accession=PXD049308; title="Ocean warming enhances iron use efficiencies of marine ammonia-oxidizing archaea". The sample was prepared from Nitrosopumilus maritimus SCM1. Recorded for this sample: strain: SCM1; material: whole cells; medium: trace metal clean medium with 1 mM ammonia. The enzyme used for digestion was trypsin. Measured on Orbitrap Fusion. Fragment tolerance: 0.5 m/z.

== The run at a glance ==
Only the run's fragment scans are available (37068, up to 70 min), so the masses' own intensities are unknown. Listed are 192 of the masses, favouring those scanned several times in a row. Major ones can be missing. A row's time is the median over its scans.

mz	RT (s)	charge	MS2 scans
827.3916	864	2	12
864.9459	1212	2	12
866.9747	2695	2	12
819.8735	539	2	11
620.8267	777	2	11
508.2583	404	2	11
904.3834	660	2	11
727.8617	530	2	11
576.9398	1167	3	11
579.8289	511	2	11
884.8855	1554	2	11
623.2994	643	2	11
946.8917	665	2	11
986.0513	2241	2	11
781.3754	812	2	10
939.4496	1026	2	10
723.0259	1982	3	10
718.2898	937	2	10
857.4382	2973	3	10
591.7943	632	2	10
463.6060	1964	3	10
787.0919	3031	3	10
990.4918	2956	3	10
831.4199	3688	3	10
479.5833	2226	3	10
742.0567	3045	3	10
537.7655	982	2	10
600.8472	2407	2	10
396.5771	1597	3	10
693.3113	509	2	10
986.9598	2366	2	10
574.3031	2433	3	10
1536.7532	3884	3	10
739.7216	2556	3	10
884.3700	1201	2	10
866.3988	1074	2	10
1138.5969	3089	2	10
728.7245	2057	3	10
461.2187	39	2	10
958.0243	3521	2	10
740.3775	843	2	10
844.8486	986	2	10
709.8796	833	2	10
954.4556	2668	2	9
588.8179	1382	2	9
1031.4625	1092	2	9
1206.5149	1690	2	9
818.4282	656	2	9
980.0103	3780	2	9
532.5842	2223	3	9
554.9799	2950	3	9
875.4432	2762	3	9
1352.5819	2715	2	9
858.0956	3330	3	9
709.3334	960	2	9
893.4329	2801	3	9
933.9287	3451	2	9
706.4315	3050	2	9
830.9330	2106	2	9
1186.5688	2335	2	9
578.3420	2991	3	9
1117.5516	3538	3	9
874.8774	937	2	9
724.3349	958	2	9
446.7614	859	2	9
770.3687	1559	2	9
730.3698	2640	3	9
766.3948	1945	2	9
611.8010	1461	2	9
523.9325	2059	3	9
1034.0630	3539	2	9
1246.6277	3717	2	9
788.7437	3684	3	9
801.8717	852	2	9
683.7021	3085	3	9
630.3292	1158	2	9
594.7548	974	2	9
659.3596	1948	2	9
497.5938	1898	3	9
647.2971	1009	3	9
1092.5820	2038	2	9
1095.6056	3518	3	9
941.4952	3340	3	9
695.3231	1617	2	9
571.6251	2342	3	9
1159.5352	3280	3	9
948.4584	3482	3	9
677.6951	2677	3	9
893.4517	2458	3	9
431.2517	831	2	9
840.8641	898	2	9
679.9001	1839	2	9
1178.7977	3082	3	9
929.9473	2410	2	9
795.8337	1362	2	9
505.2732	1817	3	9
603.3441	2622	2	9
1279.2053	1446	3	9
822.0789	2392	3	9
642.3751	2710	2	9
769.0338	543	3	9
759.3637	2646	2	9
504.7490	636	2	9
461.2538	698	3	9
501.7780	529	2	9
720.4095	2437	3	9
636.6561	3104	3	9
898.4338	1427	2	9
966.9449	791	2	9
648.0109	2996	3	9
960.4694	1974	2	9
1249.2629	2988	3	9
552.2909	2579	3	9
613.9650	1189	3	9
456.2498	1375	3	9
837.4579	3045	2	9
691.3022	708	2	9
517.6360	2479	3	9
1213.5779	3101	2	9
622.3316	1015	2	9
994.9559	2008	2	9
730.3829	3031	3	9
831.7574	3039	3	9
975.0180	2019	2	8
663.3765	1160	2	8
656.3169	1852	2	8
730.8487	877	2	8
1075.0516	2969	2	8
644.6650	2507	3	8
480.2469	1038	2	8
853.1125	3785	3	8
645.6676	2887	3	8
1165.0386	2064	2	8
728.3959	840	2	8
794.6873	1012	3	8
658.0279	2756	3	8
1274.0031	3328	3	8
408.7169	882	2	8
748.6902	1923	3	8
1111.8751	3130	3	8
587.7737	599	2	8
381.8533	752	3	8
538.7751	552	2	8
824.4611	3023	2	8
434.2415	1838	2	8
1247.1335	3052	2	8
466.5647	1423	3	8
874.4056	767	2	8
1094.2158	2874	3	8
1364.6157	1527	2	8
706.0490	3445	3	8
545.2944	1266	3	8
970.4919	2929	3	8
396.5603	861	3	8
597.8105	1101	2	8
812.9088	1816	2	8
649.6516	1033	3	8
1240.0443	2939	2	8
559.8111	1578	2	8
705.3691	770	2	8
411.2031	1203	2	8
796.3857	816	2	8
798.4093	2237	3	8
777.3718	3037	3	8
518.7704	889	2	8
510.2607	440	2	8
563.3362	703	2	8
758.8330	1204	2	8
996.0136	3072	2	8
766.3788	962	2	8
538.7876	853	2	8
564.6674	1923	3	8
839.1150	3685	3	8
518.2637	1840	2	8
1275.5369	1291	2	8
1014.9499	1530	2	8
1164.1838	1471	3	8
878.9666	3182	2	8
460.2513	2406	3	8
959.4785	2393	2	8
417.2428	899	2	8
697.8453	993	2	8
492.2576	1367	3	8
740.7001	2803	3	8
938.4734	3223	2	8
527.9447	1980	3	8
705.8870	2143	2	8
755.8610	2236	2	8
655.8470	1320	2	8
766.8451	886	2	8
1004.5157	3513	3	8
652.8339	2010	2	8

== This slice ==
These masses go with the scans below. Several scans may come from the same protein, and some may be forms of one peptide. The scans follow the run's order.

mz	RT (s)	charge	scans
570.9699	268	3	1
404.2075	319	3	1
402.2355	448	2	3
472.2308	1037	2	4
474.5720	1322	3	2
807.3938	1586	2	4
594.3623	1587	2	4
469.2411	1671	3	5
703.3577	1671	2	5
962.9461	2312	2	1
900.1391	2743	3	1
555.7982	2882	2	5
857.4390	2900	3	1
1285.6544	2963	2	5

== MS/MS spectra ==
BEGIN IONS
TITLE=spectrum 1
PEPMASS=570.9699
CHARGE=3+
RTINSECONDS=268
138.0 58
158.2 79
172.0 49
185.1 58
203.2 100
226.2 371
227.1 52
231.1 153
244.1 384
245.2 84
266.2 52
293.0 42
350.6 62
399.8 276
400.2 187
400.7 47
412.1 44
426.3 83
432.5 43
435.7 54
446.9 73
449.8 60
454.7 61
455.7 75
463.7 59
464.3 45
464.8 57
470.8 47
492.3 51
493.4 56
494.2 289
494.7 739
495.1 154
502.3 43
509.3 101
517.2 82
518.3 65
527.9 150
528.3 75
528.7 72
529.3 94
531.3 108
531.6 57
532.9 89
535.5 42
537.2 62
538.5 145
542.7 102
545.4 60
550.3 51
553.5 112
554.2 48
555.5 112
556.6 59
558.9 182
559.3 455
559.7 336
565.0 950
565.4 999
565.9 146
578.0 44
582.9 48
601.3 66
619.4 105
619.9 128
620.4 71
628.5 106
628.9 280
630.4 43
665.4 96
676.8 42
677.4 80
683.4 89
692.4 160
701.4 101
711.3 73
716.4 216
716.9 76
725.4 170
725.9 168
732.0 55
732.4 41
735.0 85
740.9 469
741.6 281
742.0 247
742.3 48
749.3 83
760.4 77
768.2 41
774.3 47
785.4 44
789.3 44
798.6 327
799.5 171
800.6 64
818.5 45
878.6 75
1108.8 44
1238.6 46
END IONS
Explained peaks:
mz,ion
203.2,a2
226.2,y2-H2O
231.1,b2
244.1,y2
399.8,y7^2+
463.7,y8^2+
494.7,y13^3+
502.3,y4
509.3,b5-H2O
565.4,precursor-H2O^3+
619.4,y11-H2O^2+
628.5,y11^2+
630.4,y5
683.4,y6-H2O or y12-H2O^2+
692.4,y12^2+
701.4,y6
725.4,b13-H2O^2+
740.9,y13^2+
785.4,b7
798.6,y7
799.5,y7 isotope
Peptide candidates:
1. ETPKAEEKPAKEEPK (secure, 99%)

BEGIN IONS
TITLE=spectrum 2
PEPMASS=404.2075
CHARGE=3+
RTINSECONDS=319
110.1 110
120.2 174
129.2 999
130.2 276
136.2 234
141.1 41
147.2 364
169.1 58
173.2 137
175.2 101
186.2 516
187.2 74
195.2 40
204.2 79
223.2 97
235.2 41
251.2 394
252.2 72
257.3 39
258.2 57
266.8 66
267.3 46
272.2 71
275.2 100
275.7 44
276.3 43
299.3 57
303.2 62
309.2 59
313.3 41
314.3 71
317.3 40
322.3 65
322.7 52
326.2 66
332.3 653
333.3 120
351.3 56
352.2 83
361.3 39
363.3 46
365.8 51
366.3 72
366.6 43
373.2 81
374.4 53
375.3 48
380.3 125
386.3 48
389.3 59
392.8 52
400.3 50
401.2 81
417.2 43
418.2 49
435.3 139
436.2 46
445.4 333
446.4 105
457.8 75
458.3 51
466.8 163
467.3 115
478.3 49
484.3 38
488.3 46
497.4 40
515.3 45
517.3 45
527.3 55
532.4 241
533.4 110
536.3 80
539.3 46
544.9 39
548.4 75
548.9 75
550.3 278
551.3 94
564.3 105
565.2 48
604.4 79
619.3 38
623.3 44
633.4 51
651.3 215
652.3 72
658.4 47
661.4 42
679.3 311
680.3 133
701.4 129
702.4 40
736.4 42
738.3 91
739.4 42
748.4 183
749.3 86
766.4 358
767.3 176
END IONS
Explained peaks:
mz,ion
129.2,y1-H2O
136.2,Y immonium
147.2,y1
223.2,y4^2+
251.2,a2
275.2,y2
332.3,y3
417.2,b3-H2O
435.3,b3
436.2,b3 isotope
445.4,y4
446.4,y4 isotope
466.8,y8^2+
532.4,y5
533.4,y5 isotope
550.3,b4
551.3,b4 isotope
679.3,b5
680.3,b5 isotope
748.4,b6-H2O
749.3,b6-H2O isotope
766.4,b6
767.3,b6 isotope
Peptide candidates:
1. DYRDESLGKK (secure, 99%)

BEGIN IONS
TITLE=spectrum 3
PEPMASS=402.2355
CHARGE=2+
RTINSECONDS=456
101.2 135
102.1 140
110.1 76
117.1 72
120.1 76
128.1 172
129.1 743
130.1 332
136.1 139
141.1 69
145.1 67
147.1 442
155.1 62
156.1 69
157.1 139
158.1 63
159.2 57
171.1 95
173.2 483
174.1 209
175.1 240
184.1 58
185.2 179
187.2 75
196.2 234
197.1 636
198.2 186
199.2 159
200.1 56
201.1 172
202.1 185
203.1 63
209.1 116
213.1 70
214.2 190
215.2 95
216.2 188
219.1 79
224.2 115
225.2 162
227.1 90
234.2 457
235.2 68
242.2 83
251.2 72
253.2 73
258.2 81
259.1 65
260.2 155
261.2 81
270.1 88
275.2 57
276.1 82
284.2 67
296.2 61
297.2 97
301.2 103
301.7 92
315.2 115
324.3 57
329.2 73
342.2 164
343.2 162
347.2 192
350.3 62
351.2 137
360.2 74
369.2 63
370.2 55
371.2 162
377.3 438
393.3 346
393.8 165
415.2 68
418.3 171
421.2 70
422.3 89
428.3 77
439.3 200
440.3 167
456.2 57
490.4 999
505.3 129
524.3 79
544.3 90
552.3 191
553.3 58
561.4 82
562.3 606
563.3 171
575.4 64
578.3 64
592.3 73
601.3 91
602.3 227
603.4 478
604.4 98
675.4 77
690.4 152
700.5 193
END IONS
Explained peaks:
mz,ion
101.2,a1
129.1,y1-H2O
147.1,y1
214.2,a2
216.2,y2-H2O
224.2,b2-H2O
225.2,b2-NH3
234.2,y2
242.2,b2
347.2,y3
369.2,b4-NH3
393.3,precursor-H2O^2+
418.3,y4
439.3,b5-H2O
505.3,y5
552.3,b6-H2O
562.3,y6
563.3,y6 isotope
675.4,y7
Peptide candidates:
1. QLGSALSK (secure, 99%)

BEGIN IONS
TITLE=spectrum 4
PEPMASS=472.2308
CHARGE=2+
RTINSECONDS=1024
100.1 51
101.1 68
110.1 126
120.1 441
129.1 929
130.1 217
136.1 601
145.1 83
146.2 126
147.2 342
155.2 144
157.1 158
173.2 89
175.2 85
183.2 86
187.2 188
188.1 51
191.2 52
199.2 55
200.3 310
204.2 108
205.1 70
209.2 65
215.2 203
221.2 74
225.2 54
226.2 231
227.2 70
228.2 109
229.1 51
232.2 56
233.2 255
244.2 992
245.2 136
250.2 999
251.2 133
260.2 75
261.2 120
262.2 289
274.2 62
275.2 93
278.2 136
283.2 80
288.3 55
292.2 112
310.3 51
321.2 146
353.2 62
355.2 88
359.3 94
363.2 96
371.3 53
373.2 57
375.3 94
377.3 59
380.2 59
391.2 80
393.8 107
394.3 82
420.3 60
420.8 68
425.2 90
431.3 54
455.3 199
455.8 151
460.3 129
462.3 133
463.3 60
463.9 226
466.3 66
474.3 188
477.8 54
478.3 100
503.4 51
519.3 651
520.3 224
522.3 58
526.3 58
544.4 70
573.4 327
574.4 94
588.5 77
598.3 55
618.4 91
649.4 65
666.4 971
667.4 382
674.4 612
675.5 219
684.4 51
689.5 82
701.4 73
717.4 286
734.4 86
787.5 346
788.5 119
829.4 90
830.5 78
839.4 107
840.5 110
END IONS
Explained peaks:
mz,ion
120.1,F immonium
129.1,y1-H2O
136.1,Y immonium
147.2,y1
250.2,a2
261.2,b2-NH3
262.2,y2
278.2,b2
375.3,y3
425.2,b3
462.3,y4
519.3,y5
520.3,y5 isotope
649.4,y6-NH3
666.4,y6
667.4,y6 isotope
829.4,y7
Peptide candidates:
1. NYFGSIDK (secure, 99%)

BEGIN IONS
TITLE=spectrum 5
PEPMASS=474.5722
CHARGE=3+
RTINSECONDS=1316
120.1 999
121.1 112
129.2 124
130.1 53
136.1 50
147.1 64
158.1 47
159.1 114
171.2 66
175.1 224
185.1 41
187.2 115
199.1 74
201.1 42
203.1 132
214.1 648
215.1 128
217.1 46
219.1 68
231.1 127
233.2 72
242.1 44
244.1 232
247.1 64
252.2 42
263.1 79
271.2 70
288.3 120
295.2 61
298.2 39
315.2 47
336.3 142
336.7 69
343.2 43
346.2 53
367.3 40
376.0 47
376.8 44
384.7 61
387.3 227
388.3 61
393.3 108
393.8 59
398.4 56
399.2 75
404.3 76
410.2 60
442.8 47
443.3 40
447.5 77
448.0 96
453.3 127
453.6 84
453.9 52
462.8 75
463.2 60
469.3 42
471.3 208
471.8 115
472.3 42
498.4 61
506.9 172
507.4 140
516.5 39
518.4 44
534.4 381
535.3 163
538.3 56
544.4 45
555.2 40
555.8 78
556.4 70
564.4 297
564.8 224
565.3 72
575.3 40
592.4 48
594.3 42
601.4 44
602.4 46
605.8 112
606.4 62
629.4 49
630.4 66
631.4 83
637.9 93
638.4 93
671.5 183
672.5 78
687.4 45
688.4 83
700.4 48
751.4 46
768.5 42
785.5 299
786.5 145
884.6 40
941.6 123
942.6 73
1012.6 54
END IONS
Explained peaks:
mz,ion
120.1,F immonium
175.1,y1
271.2,y2-NH3
288.3,y2
295.2,b2
336.3,y5^2+
387.3,y3
388.3,y3 isotope
393.3,y6^2+
410.2,b3
442.8,y7^2+
463.2,b4-H2O
471.3,y8^2+
506.9,y9^2+
534.4,y4
535.3,y4 isotope
538.3,b5
564.4,y10^2+
637.9,y11^2+
671.5,y5
672.5,y5 isotope
751.4,b7
785.5,y6
786.5,y6 isotope
884.6,y7
941.6,y8
942.6,y8 isotope
1012.6,y9
Peptide candidates:
1. FM(ox)DAGVNHFVIR (secure, 99%)

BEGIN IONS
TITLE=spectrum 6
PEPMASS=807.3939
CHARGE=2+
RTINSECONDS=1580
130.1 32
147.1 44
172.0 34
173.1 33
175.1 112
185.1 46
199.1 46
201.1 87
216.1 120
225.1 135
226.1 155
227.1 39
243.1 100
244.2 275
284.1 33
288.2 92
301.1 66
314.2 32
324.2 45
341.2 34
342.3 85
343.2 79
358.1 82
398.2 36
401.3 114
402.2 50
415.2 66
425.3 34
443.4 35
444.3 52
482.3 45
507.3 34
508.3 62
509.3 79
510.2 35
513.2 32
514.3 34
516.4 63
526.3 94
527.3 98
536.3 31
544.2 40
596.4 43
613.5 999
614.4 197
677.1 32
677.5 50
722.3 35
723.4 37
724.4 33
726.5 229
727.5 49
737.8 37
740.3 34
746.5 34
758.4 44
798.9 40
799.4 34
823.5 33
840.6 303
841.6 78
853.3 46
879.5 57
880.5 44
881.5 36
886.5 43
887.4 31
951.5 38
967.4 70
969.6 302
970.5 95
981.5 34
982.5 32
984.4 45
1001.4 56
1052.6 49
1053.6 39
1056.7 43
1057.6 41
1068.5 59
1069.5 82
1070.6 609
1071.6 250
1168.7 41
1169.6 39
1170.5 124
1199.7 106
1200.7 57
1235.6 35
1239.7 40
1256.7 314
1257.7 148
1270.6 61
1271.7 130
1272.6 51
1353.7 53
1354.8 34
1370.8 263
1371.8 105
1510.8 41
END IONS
Explained peaks:
mz,ion
175.1,y1
216.1,a2
226.1,b2-H2O
244.2,b2
288.2,y2
341.2,b3-NH3
358.1,b3
398.2,b4-NH3
401.3,y3
415.2,b4
526.3,b5-H2O
527.3,b5-NH3
544.2,b5
596.4,y5-NH3
613.5,y5
614.4,y5 isotope
726.5,y6
727.5,y6 isotope
823.5,y7-NH3
840.6,y7
841.6,y7 isotope
951.5,y8-H2O
969.6,y8
970.5,y8 isotope
984.4,b9-NH3
1001.4,b9
1052.6,y9-H2O
1070.6,y9
1071.6,y9 isotope
1199.7,y10
1200.7,y10 isotope
1239.7,y11-NH3
1256.7,y11
1257.7,y11 isotope
1353.7,y12-NH3
1354.8,y12-NH3 isotope
1370.8,y12
1371.8,y12 isotope
Peptide candidates:
1. NENGETENLPDIIR (secure, 99%)

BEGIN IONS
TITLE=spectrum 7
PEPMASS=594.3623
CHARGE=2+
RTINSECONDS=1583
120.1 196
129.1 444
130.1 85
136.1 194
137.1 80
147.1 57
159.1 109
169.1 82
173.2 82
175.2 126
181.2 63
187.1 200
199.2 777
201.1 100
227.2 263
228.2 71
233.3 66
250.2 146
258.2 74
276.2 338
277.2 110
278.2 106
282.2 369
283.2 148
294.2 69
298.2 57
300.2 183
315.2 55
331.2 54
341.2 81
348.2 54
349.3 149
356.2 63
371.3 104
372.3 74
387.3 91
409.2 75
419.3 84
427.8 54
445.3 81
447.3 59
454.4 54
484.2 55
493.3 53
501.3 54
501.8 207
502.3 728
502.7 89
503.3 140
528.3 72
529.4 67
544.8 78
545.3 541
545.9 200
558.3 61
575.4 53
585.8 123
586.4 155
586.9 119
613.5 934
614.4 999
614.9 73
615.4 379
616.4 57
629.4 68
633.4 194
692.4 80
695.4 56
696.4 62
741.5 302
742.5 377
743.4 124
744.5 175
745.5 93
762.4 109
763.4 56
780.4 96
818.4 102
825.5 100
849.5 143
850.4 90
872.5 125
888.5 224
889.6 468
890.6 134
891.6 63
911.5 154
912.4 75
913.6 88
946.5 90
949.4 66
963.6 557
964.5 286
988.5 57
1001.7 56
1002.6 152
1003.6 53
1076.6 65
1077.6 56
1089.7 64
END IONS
Explained peaks:
mz,ion
120.1,F immonium
159.1,a2
169.1,b2-H2O
175.2,y1
187.1,b2
282.2,b3-H2O
300.2,b3
371.3,y6^2+
387.3,y3
419.3,a4
447.3,b4
544.8,y9^2+
558.3,b5-NH3
575.4,b5
613.5,y5
741.5,y6
872.5,a8
888.5,y7
1001.7,y8
Peptide candidates:
1. VSLFKPEVLR (secure, 99%)

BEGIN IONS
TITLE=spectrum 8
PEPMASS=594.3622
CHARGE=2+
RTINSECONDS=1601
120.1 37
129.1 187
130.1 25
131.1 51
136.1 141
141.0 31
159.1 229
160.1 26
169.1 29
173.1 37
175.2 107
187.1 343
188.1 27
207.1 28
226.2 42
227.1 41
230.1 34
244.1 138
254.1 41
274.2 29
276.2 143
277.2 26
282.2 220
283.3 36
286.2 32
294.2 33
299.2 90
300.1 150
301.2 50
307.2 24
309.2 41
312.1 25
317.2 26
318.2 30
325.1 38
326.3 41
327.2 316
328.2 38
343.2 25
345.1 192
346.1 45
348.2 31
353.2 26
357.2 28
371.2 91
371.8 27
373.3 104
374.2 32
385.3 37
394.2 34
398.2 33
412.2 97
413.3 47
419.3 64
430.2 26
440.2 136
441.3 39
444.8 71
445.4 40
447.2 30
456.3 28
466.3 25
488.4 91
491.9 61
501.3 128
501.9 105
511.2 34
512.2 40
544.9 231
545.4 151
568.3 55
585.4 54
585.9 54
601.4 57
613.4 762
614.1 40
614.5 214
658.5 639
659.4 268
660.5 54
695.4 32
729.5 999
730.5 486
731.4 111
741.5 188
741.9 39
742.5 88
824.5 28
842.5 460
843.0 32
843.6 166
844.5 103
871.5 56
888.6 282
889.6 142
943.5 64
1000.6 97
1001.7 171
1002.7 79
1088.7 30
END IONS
Same precursor as scan 7 and at about the same time. Recurring here: that scan's b4, y1, y5, y6, y6^2+, y7, y8 and y9^2+.
Explained peaks:
mz,ion
120.1,F immonium
159.1,a2
169.1,b2-H2O
175.2,y1
187.1,b2
282.2,b3-H2O
300.1,b3
307.2,y5^2+
371.2,y6^2+
419.3,a4
447.2,b4
501.3,y8^2+
544.9,y9^2+
613.4,y5
741.5,y6
871.5,y7-NH3
888.6,y7
889.6,y7 isotope
1001.7,y8
1002.7,y8 isotope
1088.7,y9
Peptide candidates:
1. VSLFKPEVLR (secure, 99%)

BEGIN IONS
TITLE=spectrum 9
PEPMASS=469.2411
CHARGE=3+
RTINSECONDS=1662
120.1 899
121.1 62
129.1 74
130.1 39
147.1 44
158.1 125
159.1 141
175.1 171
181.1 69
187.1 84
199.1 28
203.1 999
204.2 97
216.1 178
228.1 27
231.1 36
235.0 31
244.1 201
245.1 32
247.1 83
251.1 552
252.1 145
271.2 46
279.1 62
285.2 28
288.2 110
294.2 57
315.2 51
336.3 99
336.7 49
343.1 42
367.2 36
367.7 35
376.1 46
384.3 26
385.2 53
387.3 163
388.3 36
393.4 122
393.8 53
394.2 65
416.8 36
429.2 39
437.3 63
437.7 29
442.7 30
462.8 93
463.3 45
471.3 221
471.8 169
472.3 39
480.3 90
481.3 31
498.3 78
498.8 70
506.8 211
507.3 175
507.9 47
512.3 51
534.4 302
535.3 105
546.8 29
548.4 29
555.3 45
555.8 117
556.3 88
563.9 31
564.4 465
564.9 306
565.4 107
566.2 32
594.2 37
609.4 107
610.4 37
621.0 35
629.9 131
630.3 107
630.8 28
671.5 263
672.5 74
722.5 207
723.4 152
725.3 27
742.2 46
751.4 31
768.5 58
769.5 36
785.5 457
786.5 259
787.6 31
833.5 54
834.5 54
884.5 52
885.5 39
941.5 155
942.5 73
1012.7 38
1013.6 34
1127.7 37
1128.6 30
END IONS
Compared with scan 5, this peptide measures about 15.99 Da lighter. The peaks in common include that scan's y6, y6^2+, y7, y8, y8^2+, y9, y9^2+ and y10^2+. Shifted by that mass, divided by the ion's charge: that scan's b2 to 279.1, y11^2+ to 629.9.
Explained peaks:
mz,ion
120.1,F immonium
158.1,y1-NH3
175.1,y1
251.1,a2
271.2,y2-NH3
279.1,b2
288.2,y2
336.3,y5^2+
387.3,y3
388.3,y3 isotope
393.4,y6^2+
471.3,y8^2+
506.8,y9^2+
534.4,y4
535.3,y4 isotope
564.4,y10^2+
629.9,y11^2+
671.5,y5
672.5,y5 isotope
785.5,y6
786.5,y6 isotope
884.5,y7
941.5,y8
942.5,y8 isotope
1012.7,y9
1127.7,y10
1128.6,y10 isotope
Peptide candidates:
1. FMDAGVNHFVIR (secure, 99%)

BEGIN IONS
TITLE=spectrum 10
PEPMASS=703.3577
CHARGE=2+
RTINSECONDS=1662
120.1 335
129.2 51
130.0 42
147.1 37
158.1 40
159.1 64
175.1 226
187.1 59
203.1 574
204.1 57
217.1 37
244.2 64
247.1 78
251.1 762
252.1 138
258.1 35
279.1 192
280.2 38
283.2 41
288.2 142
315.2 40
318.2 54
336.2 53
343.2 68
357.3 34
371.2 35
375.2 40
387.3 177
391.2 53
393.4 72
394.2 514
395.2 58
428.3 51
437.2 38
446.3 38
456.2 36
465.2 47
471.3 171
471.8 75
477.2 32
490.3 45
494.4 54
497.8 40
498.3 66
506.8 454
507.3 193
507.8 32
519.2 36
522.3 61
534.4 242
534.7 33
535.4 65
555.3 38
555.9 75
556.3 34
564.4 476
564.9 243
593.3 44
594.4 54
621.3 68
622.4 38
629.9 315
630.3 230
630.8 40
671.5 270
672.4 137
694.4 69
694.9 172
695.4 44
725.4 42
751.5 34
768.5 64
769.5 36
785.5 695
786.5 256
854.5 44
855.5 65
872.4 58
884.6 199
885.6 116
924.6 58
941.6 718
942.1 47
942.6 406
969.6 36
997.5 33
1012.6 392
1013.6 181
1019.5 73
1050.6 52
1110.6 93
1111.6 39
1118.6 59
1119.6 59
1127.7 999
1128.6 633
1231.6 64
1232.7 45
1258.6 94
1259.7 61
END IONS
The same neutral mass as scan 9, in a different charge state and at about the same time. Shared peaks include scan 9's y7, y8, y8^2+, y9, y9^2+, y10, y10^2+ and y11^2+.
Explained peaks:
mz,ion
158.1,y1-NH3
175.1,y1
251.1,a2
279.1,b2
288.2,y2
387.3,y3
394.2,b3
395.2,b3 isotope
437.2,a4
465.2,b4
471.3,y8^2+
506.8,y9^2+
522.3,b5
534.4,y4
564.4,y10^2+
593.3,a6
621.3,b6
629.9,y11^2+
671.5,y5
672.4,y5 isotope
694.4,precursor-H2O^2+
768.5,y6-NH3
769.5,y6-NH3 isotope
785.5,y6
786.5,y6 isotope
854.5,b8-H2O
855.5,b8-NH3
872.4,b8
884.6,y7
885.6,y7 isotope
924.6,y8-NH3
941.6,y8
1012.6,y9
1013.6,y9 isotope
1019.5,b9
1110.6,y10-NH3
1111.6,y10-NH3 isotope
1118.6,b10
1127.7,y10
1128.6,y10 isotope
1231.6,b11
1232.7,b11 isotope
1258.6,y11
1259.7,y11 isotope
Peptide candidates:
1. FMDAGVNHFVIR (secure, 99%)

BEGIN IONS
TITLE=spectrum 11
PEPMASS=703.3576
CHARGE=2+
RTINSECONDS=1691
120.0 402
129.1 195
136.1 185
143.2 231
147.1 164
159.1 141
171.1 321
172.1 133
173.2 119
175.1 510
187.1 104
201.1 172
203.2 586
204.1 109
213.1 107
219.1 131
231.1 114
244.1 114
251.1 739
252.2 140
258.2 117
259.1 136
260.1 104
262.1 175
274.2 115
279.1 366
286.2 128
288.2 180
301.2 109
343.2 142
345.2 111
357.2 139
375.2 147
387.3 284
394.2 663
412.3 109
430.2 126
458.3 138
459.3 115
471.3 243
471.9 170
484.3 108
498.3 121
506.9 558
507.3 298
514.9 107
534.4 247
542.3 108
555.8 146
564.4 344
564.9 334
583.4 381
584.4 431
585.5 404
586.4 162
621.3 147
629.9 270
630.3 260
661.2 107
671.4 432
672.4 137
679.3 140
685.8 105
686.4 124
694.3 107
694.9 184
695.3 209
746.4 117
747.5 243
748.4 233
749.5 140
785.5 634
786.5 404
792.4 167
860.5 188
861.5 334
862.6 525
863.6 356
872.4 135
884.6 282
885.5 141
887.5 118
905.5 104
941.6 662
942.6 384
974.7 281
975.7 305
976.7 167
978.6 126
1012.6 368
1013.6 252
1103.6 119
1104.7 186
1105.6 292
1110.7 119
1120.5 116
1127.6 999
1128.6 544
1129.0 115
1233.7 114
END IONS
Same precursor as scan 10 and at about the same time. Recurring here: scan 10's y6, y7, y8, y9, y9^2+, y10, y10^2+ and y11^2+.
Explained peaks:
mz,ion
175.1,y1
251.1,a2
279.1,b2
288.2,y2
387.3,y3
394.2,b3
506.9,y9^2+
534.4,y4
564.4,y10^2+
621.3,b6
629.9,y11^2+
671.4,y5
672.4,y5 isotope
694.3,precursor-H2O^2+
785.5,y6
786.5,y6 isotope
872.4,b8
884.6,y7
885.5,y7 isotope
941.6,y8
942.6,y8 isotope
1012.6,y9
1013.6,y9 isotope
1110.7,y10-NH3
1127.6,y10
1128.6,y10 isotope
Peptide candidates:
1. FMDAGVNHFVIR (secure, 99%)

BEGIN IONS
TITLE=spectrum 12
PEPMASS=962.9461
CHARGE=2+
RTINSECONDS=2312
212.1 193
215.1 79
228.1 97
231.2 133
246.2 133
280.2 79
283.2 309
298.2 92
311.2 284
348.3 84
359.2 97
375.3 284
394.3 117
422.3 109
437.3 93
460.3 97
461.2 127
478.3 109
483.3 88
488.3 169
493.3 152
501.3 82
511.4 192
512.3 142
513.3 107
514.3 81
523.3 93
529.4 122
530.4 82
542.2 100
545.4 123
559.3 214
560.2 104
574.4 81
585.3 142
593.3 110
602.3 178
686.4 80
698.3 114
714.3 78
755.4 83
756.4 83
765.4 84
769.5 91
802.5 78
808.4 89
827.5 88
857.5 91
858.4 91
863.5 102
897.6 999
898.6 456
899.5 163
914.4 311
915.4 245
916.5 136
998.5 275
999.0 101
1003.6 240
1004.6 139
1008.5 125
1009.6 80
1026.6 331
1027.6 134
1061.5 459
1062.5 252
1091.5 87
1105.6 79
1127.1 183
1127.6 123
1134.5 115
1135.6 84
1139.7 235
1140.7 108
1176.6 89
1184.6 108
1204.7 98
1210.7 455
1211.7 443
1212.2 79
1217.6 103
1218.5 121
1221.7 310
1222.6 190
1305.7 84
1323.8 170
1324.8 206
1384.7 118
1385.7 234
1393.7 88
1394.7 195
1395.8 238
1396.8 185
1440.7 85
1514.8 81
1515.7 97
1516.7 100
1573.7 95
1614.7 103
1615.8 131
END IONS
Explained peaks:
mz,ion
228.1,y2-H2O
246.2,y2
283.2,a2
311.2,b2
359.2,y3
394.3,b3-H2O
523.3,b4-H2O
545.4,y4
686.4,b5-H2O
802.5,y6
1003.6,y8
1004.6,y8 isotope
1105.6,b9-H2O
1134.5,y9
1135.6,y9 isotope
1221.7,y10
1222.6,y10 isotope
1384.7,y11
1614.7,y13
Peptide candidates:
1. YFTEYSMSNQEWIVK (secure, 99%)

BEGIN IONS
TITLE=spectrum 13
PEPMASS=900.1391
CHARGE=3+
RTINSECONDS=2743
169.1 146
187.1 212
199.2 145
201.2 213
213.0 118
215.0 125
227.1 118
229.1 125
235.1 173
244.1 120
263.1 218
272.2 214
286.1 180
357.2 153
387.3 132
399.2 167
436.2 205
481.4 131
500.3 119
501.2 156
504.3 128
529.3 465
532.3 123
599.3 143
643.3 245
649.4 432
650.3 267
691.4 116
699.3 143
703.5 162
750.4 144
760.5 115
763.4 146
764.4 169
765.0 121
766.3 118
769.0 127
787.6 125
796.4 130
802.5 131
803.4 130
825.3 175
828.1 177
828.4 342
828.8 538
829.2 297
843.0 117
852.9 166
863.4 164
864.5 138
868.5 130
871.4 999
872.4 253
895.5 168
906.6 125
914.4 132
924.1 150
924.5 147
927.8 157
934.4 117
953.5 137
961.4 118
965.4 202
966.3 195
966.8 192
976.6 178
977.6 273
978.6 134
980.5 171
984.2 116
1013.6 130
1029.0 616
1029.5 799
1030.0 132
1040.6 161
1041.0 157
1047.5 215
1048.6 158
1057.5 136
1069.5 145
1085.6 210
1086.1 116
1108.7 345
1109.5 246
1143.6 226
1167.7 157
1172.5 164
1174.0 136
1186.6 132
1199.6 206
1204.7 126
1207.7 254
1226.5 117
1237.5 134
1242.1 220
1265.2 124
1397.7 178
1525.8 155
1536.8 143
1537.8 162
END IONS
Explained peaks:
mz,ion
286.1,b3
529.3,b5
763.4,y13^2+
924.1,y16^2+
980.5,y17^2+
1029.5,y18^2+
1085.6,y19^2+
1186.6,y10
1525.8,y13
Peptide candidates:
1. LGDGWLPIGYTPELFEDHAAQIKK (probable, 90%)

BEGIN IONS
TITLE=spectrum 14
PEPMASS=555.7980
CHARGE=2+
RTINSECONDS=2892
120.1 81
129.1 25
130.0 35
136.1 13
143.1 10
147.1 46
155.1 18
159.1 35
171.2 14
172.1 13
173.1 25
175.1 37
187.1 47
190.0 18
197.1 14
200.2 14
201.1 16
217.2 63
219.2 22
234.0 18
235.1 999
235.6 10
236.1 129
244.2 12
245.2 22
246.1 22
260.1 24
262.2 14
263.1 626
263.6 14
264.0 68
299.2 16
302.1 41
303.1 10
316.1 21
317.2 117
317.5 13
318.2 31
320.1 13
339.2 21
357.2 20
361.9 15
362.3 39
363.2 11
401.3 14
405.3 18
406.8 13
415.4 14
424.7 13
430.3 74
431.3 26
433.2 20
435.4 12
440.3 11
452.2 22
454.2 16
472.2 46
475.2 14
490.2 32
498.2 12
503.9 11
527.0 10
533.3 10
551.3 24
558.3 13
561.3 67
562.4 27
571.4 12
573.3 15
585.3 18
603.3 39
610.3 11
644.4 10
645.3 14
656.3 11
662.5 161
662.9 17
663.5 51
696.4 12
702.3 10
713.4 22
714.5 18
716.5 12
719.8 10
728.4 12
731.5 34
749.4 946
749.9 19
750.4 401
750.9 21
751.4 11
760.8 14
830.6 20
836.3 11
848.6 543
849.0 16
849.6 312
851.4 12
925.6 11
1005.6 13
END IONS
Explained peaks:
mz,ion
120.1,F immonium
129.1,y1-H2O
130.0,y1-NH3
147.1,y1
235.1,a2
245.2,b2-H2O
260.1,y2
263.1,b2
317.2,y3
362.3,b3
363.2,b3 isotope
430.3,y4
561.3,y5
562.4,y5 isotope
662.5,y6
731.5,y7-H2O
749.4,y7
830.6,y8-H2O
848.6,y8
Peptide candidates:
1. DFVSTMLGLK (secure, 99%)

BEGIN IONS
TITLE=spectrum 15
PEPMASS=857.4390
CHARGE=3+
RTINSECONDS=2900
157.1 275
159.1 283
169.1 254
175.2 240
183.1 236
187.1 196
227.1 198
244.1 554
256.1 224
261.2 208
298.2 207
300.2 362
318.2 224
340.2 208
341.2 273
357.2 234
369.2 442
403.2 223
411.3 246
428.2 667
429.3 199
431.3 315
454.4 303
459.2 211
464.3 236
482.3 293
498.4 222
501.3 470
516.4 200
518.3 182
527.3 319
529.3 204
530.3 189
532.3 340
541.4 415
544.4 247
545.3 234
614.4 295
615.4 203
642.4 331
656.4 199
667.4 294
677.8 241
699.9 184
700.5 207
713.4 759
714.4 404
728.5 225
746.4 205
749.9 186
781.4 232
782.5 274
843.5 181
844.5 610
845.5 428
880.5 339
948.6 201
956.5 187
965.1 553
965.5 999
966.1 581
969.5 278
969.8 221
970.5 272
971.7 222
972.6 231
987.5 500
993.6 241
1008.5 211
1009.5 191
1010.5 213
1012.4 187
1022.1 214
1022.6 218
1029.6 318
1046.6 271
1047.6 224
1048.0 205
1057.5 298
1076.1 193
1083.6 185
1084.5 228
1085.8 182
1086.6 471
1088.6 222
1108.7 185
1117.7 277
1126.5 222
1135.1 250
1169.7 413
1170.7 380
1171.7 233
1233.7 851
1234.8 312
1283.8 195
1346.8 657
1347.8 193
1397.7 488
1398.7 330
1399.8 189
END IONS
Compared with scan 13, this peptide measures about 128.10 Da lighter. Shared peaks include that scan's b5. Shifted by that mass, divided by the ion's charge: that scan's y13 to 1397.7 (y12 here), y18^2+ to 965.1 (y17^2+ here).
Explained peaks:
mz,ion
159.1,W immonium
459.2,y4
529.3,b5
642.4,b6
667.4,y6
700.5,b13^2+
749.9,y13^2+
782.5,y7
965.1,y17^2+
1397.7,y12
1398.7,y12 isotope
Peptide candidates:
1. LGDGWLPIGYTPELFEDHAAQIK (probable, 90%)

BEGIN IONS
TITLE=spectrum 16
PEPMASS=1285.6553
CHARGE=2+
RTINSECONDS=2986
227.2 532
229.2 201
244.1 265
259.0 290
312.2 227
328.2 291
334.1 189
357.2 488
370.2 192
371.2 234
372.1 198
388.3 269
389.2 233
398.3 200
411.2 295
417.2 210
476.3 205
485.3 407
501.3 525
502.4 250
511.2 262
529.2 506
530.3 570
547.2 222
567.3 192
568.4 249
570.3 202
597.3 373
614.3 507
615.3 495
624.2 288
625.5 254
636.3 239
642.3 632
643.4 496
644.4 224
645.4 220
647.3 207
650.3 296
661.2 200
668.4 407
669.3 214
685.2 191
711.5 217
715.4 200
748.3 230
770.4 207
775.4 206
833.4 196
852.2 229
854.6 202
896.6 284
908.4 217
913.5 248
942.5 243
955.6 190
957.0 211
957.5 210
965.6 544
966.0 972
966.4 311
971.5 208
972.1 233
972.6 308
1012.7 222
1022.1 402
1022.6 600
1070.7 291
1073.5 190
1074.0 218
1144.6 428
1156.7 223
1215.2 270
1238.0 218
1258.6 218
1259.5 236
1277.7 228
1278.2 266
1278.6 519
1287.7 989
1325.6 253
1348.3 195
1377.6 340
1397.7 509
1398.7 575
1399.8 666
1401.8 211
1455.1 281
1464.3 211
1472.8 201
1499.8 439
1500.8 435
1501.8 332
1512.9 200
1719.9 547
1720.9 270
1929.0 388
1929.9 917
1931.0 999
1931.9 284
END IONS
Same neutral mass as scan 15, in a different charge state. Shared peaks include scan 15's b5, b6 and y12.
Explained peaks:
mz,ion
370.2,y3-H2O
371.2,y3-NH3
388.3,y3
501.3,a5
511.2,b5-H2O
529.2,b5
530.3,y5
614.3,a6
624.2,b6-H2O
642.3,b6
650.3,y6-NH3
711.5,a7
852.2,b8
1397.7,y12
1399.8,b13
1512.9,b14
1929.0,y17
Peptide candidates:
1. LGDGWLPIGYTPELFEDHAAQIK (probable, 90%)

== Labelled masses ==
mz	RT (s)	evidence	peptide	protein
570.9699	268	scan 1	ETPKAEEKPAKEEPK	rpl24
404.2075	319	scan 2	DYRDESLGKK	DUF5343 domain-containing protein (A9A381)
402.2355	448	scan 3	QLGSALSK	rpl24
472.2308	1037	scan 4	NYFGSIDK	Luciferase family protein (A9A4M7)
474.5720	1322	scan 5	FM(ox)DAGVNHFVIR	Luciferase family protein (A9A4M7)
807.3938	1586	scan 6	NENGETENLPDIIR	DUF5343 domain-containing protein (A9A381)
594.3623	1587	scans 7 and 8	VSLFKPEVLR	Luciferase family protein (A9A4M7)
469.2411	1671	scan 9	FMDAGVNHFVIR	Luciferase family protein (A9A4M7)
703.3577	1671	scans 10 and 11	FMDAGVNHFVIR	Luciferase family protein (A9A4M7)
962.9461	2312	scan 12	YFTEYSMSNQEWIVK	Luciferase family protein (A9A4M7)
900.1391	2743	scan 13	LGDGWLPIGYTPELFEDHAAQIKK	Luciferase family protein (A9A4M7)
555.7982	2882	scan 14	DFVSTMLGLK	DUF5343 domain-containing protein (A9A381)
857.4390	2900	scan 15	LGDGWLPIGYTPELFEDHAAQIK	Luciferase family protein (A9A4M7)
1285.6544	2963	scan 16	LGDGWLPIGYTPELFEDHAAQIK	Luciferase family protein (A9A4M7)

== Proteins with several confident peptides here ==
- Scans 1 and 3: 2 peptides of Large ribosomal subunit protein uL24 (rpl24, A9A5I4). These scans cover residues 22-29 and 139-153 of its 168 residues.
- Scans 2, 6 and 14: 3 peptides of DUF5343 domain-containing protein (Nmar_0614, A9A381). These scans cover residues 33-42, 71-80 and 149-162 of its 203 residues.
- Scans 4, 5, 7, 8, 9, 10, 11, 12, 13, 15 and 16: 6 peptides of Luciferase family protein (Nmar_1109, A9A4M7). These scans cover residues 195-218, 260-269, 284-298, 330-341 and 346-353 of its 368 residues.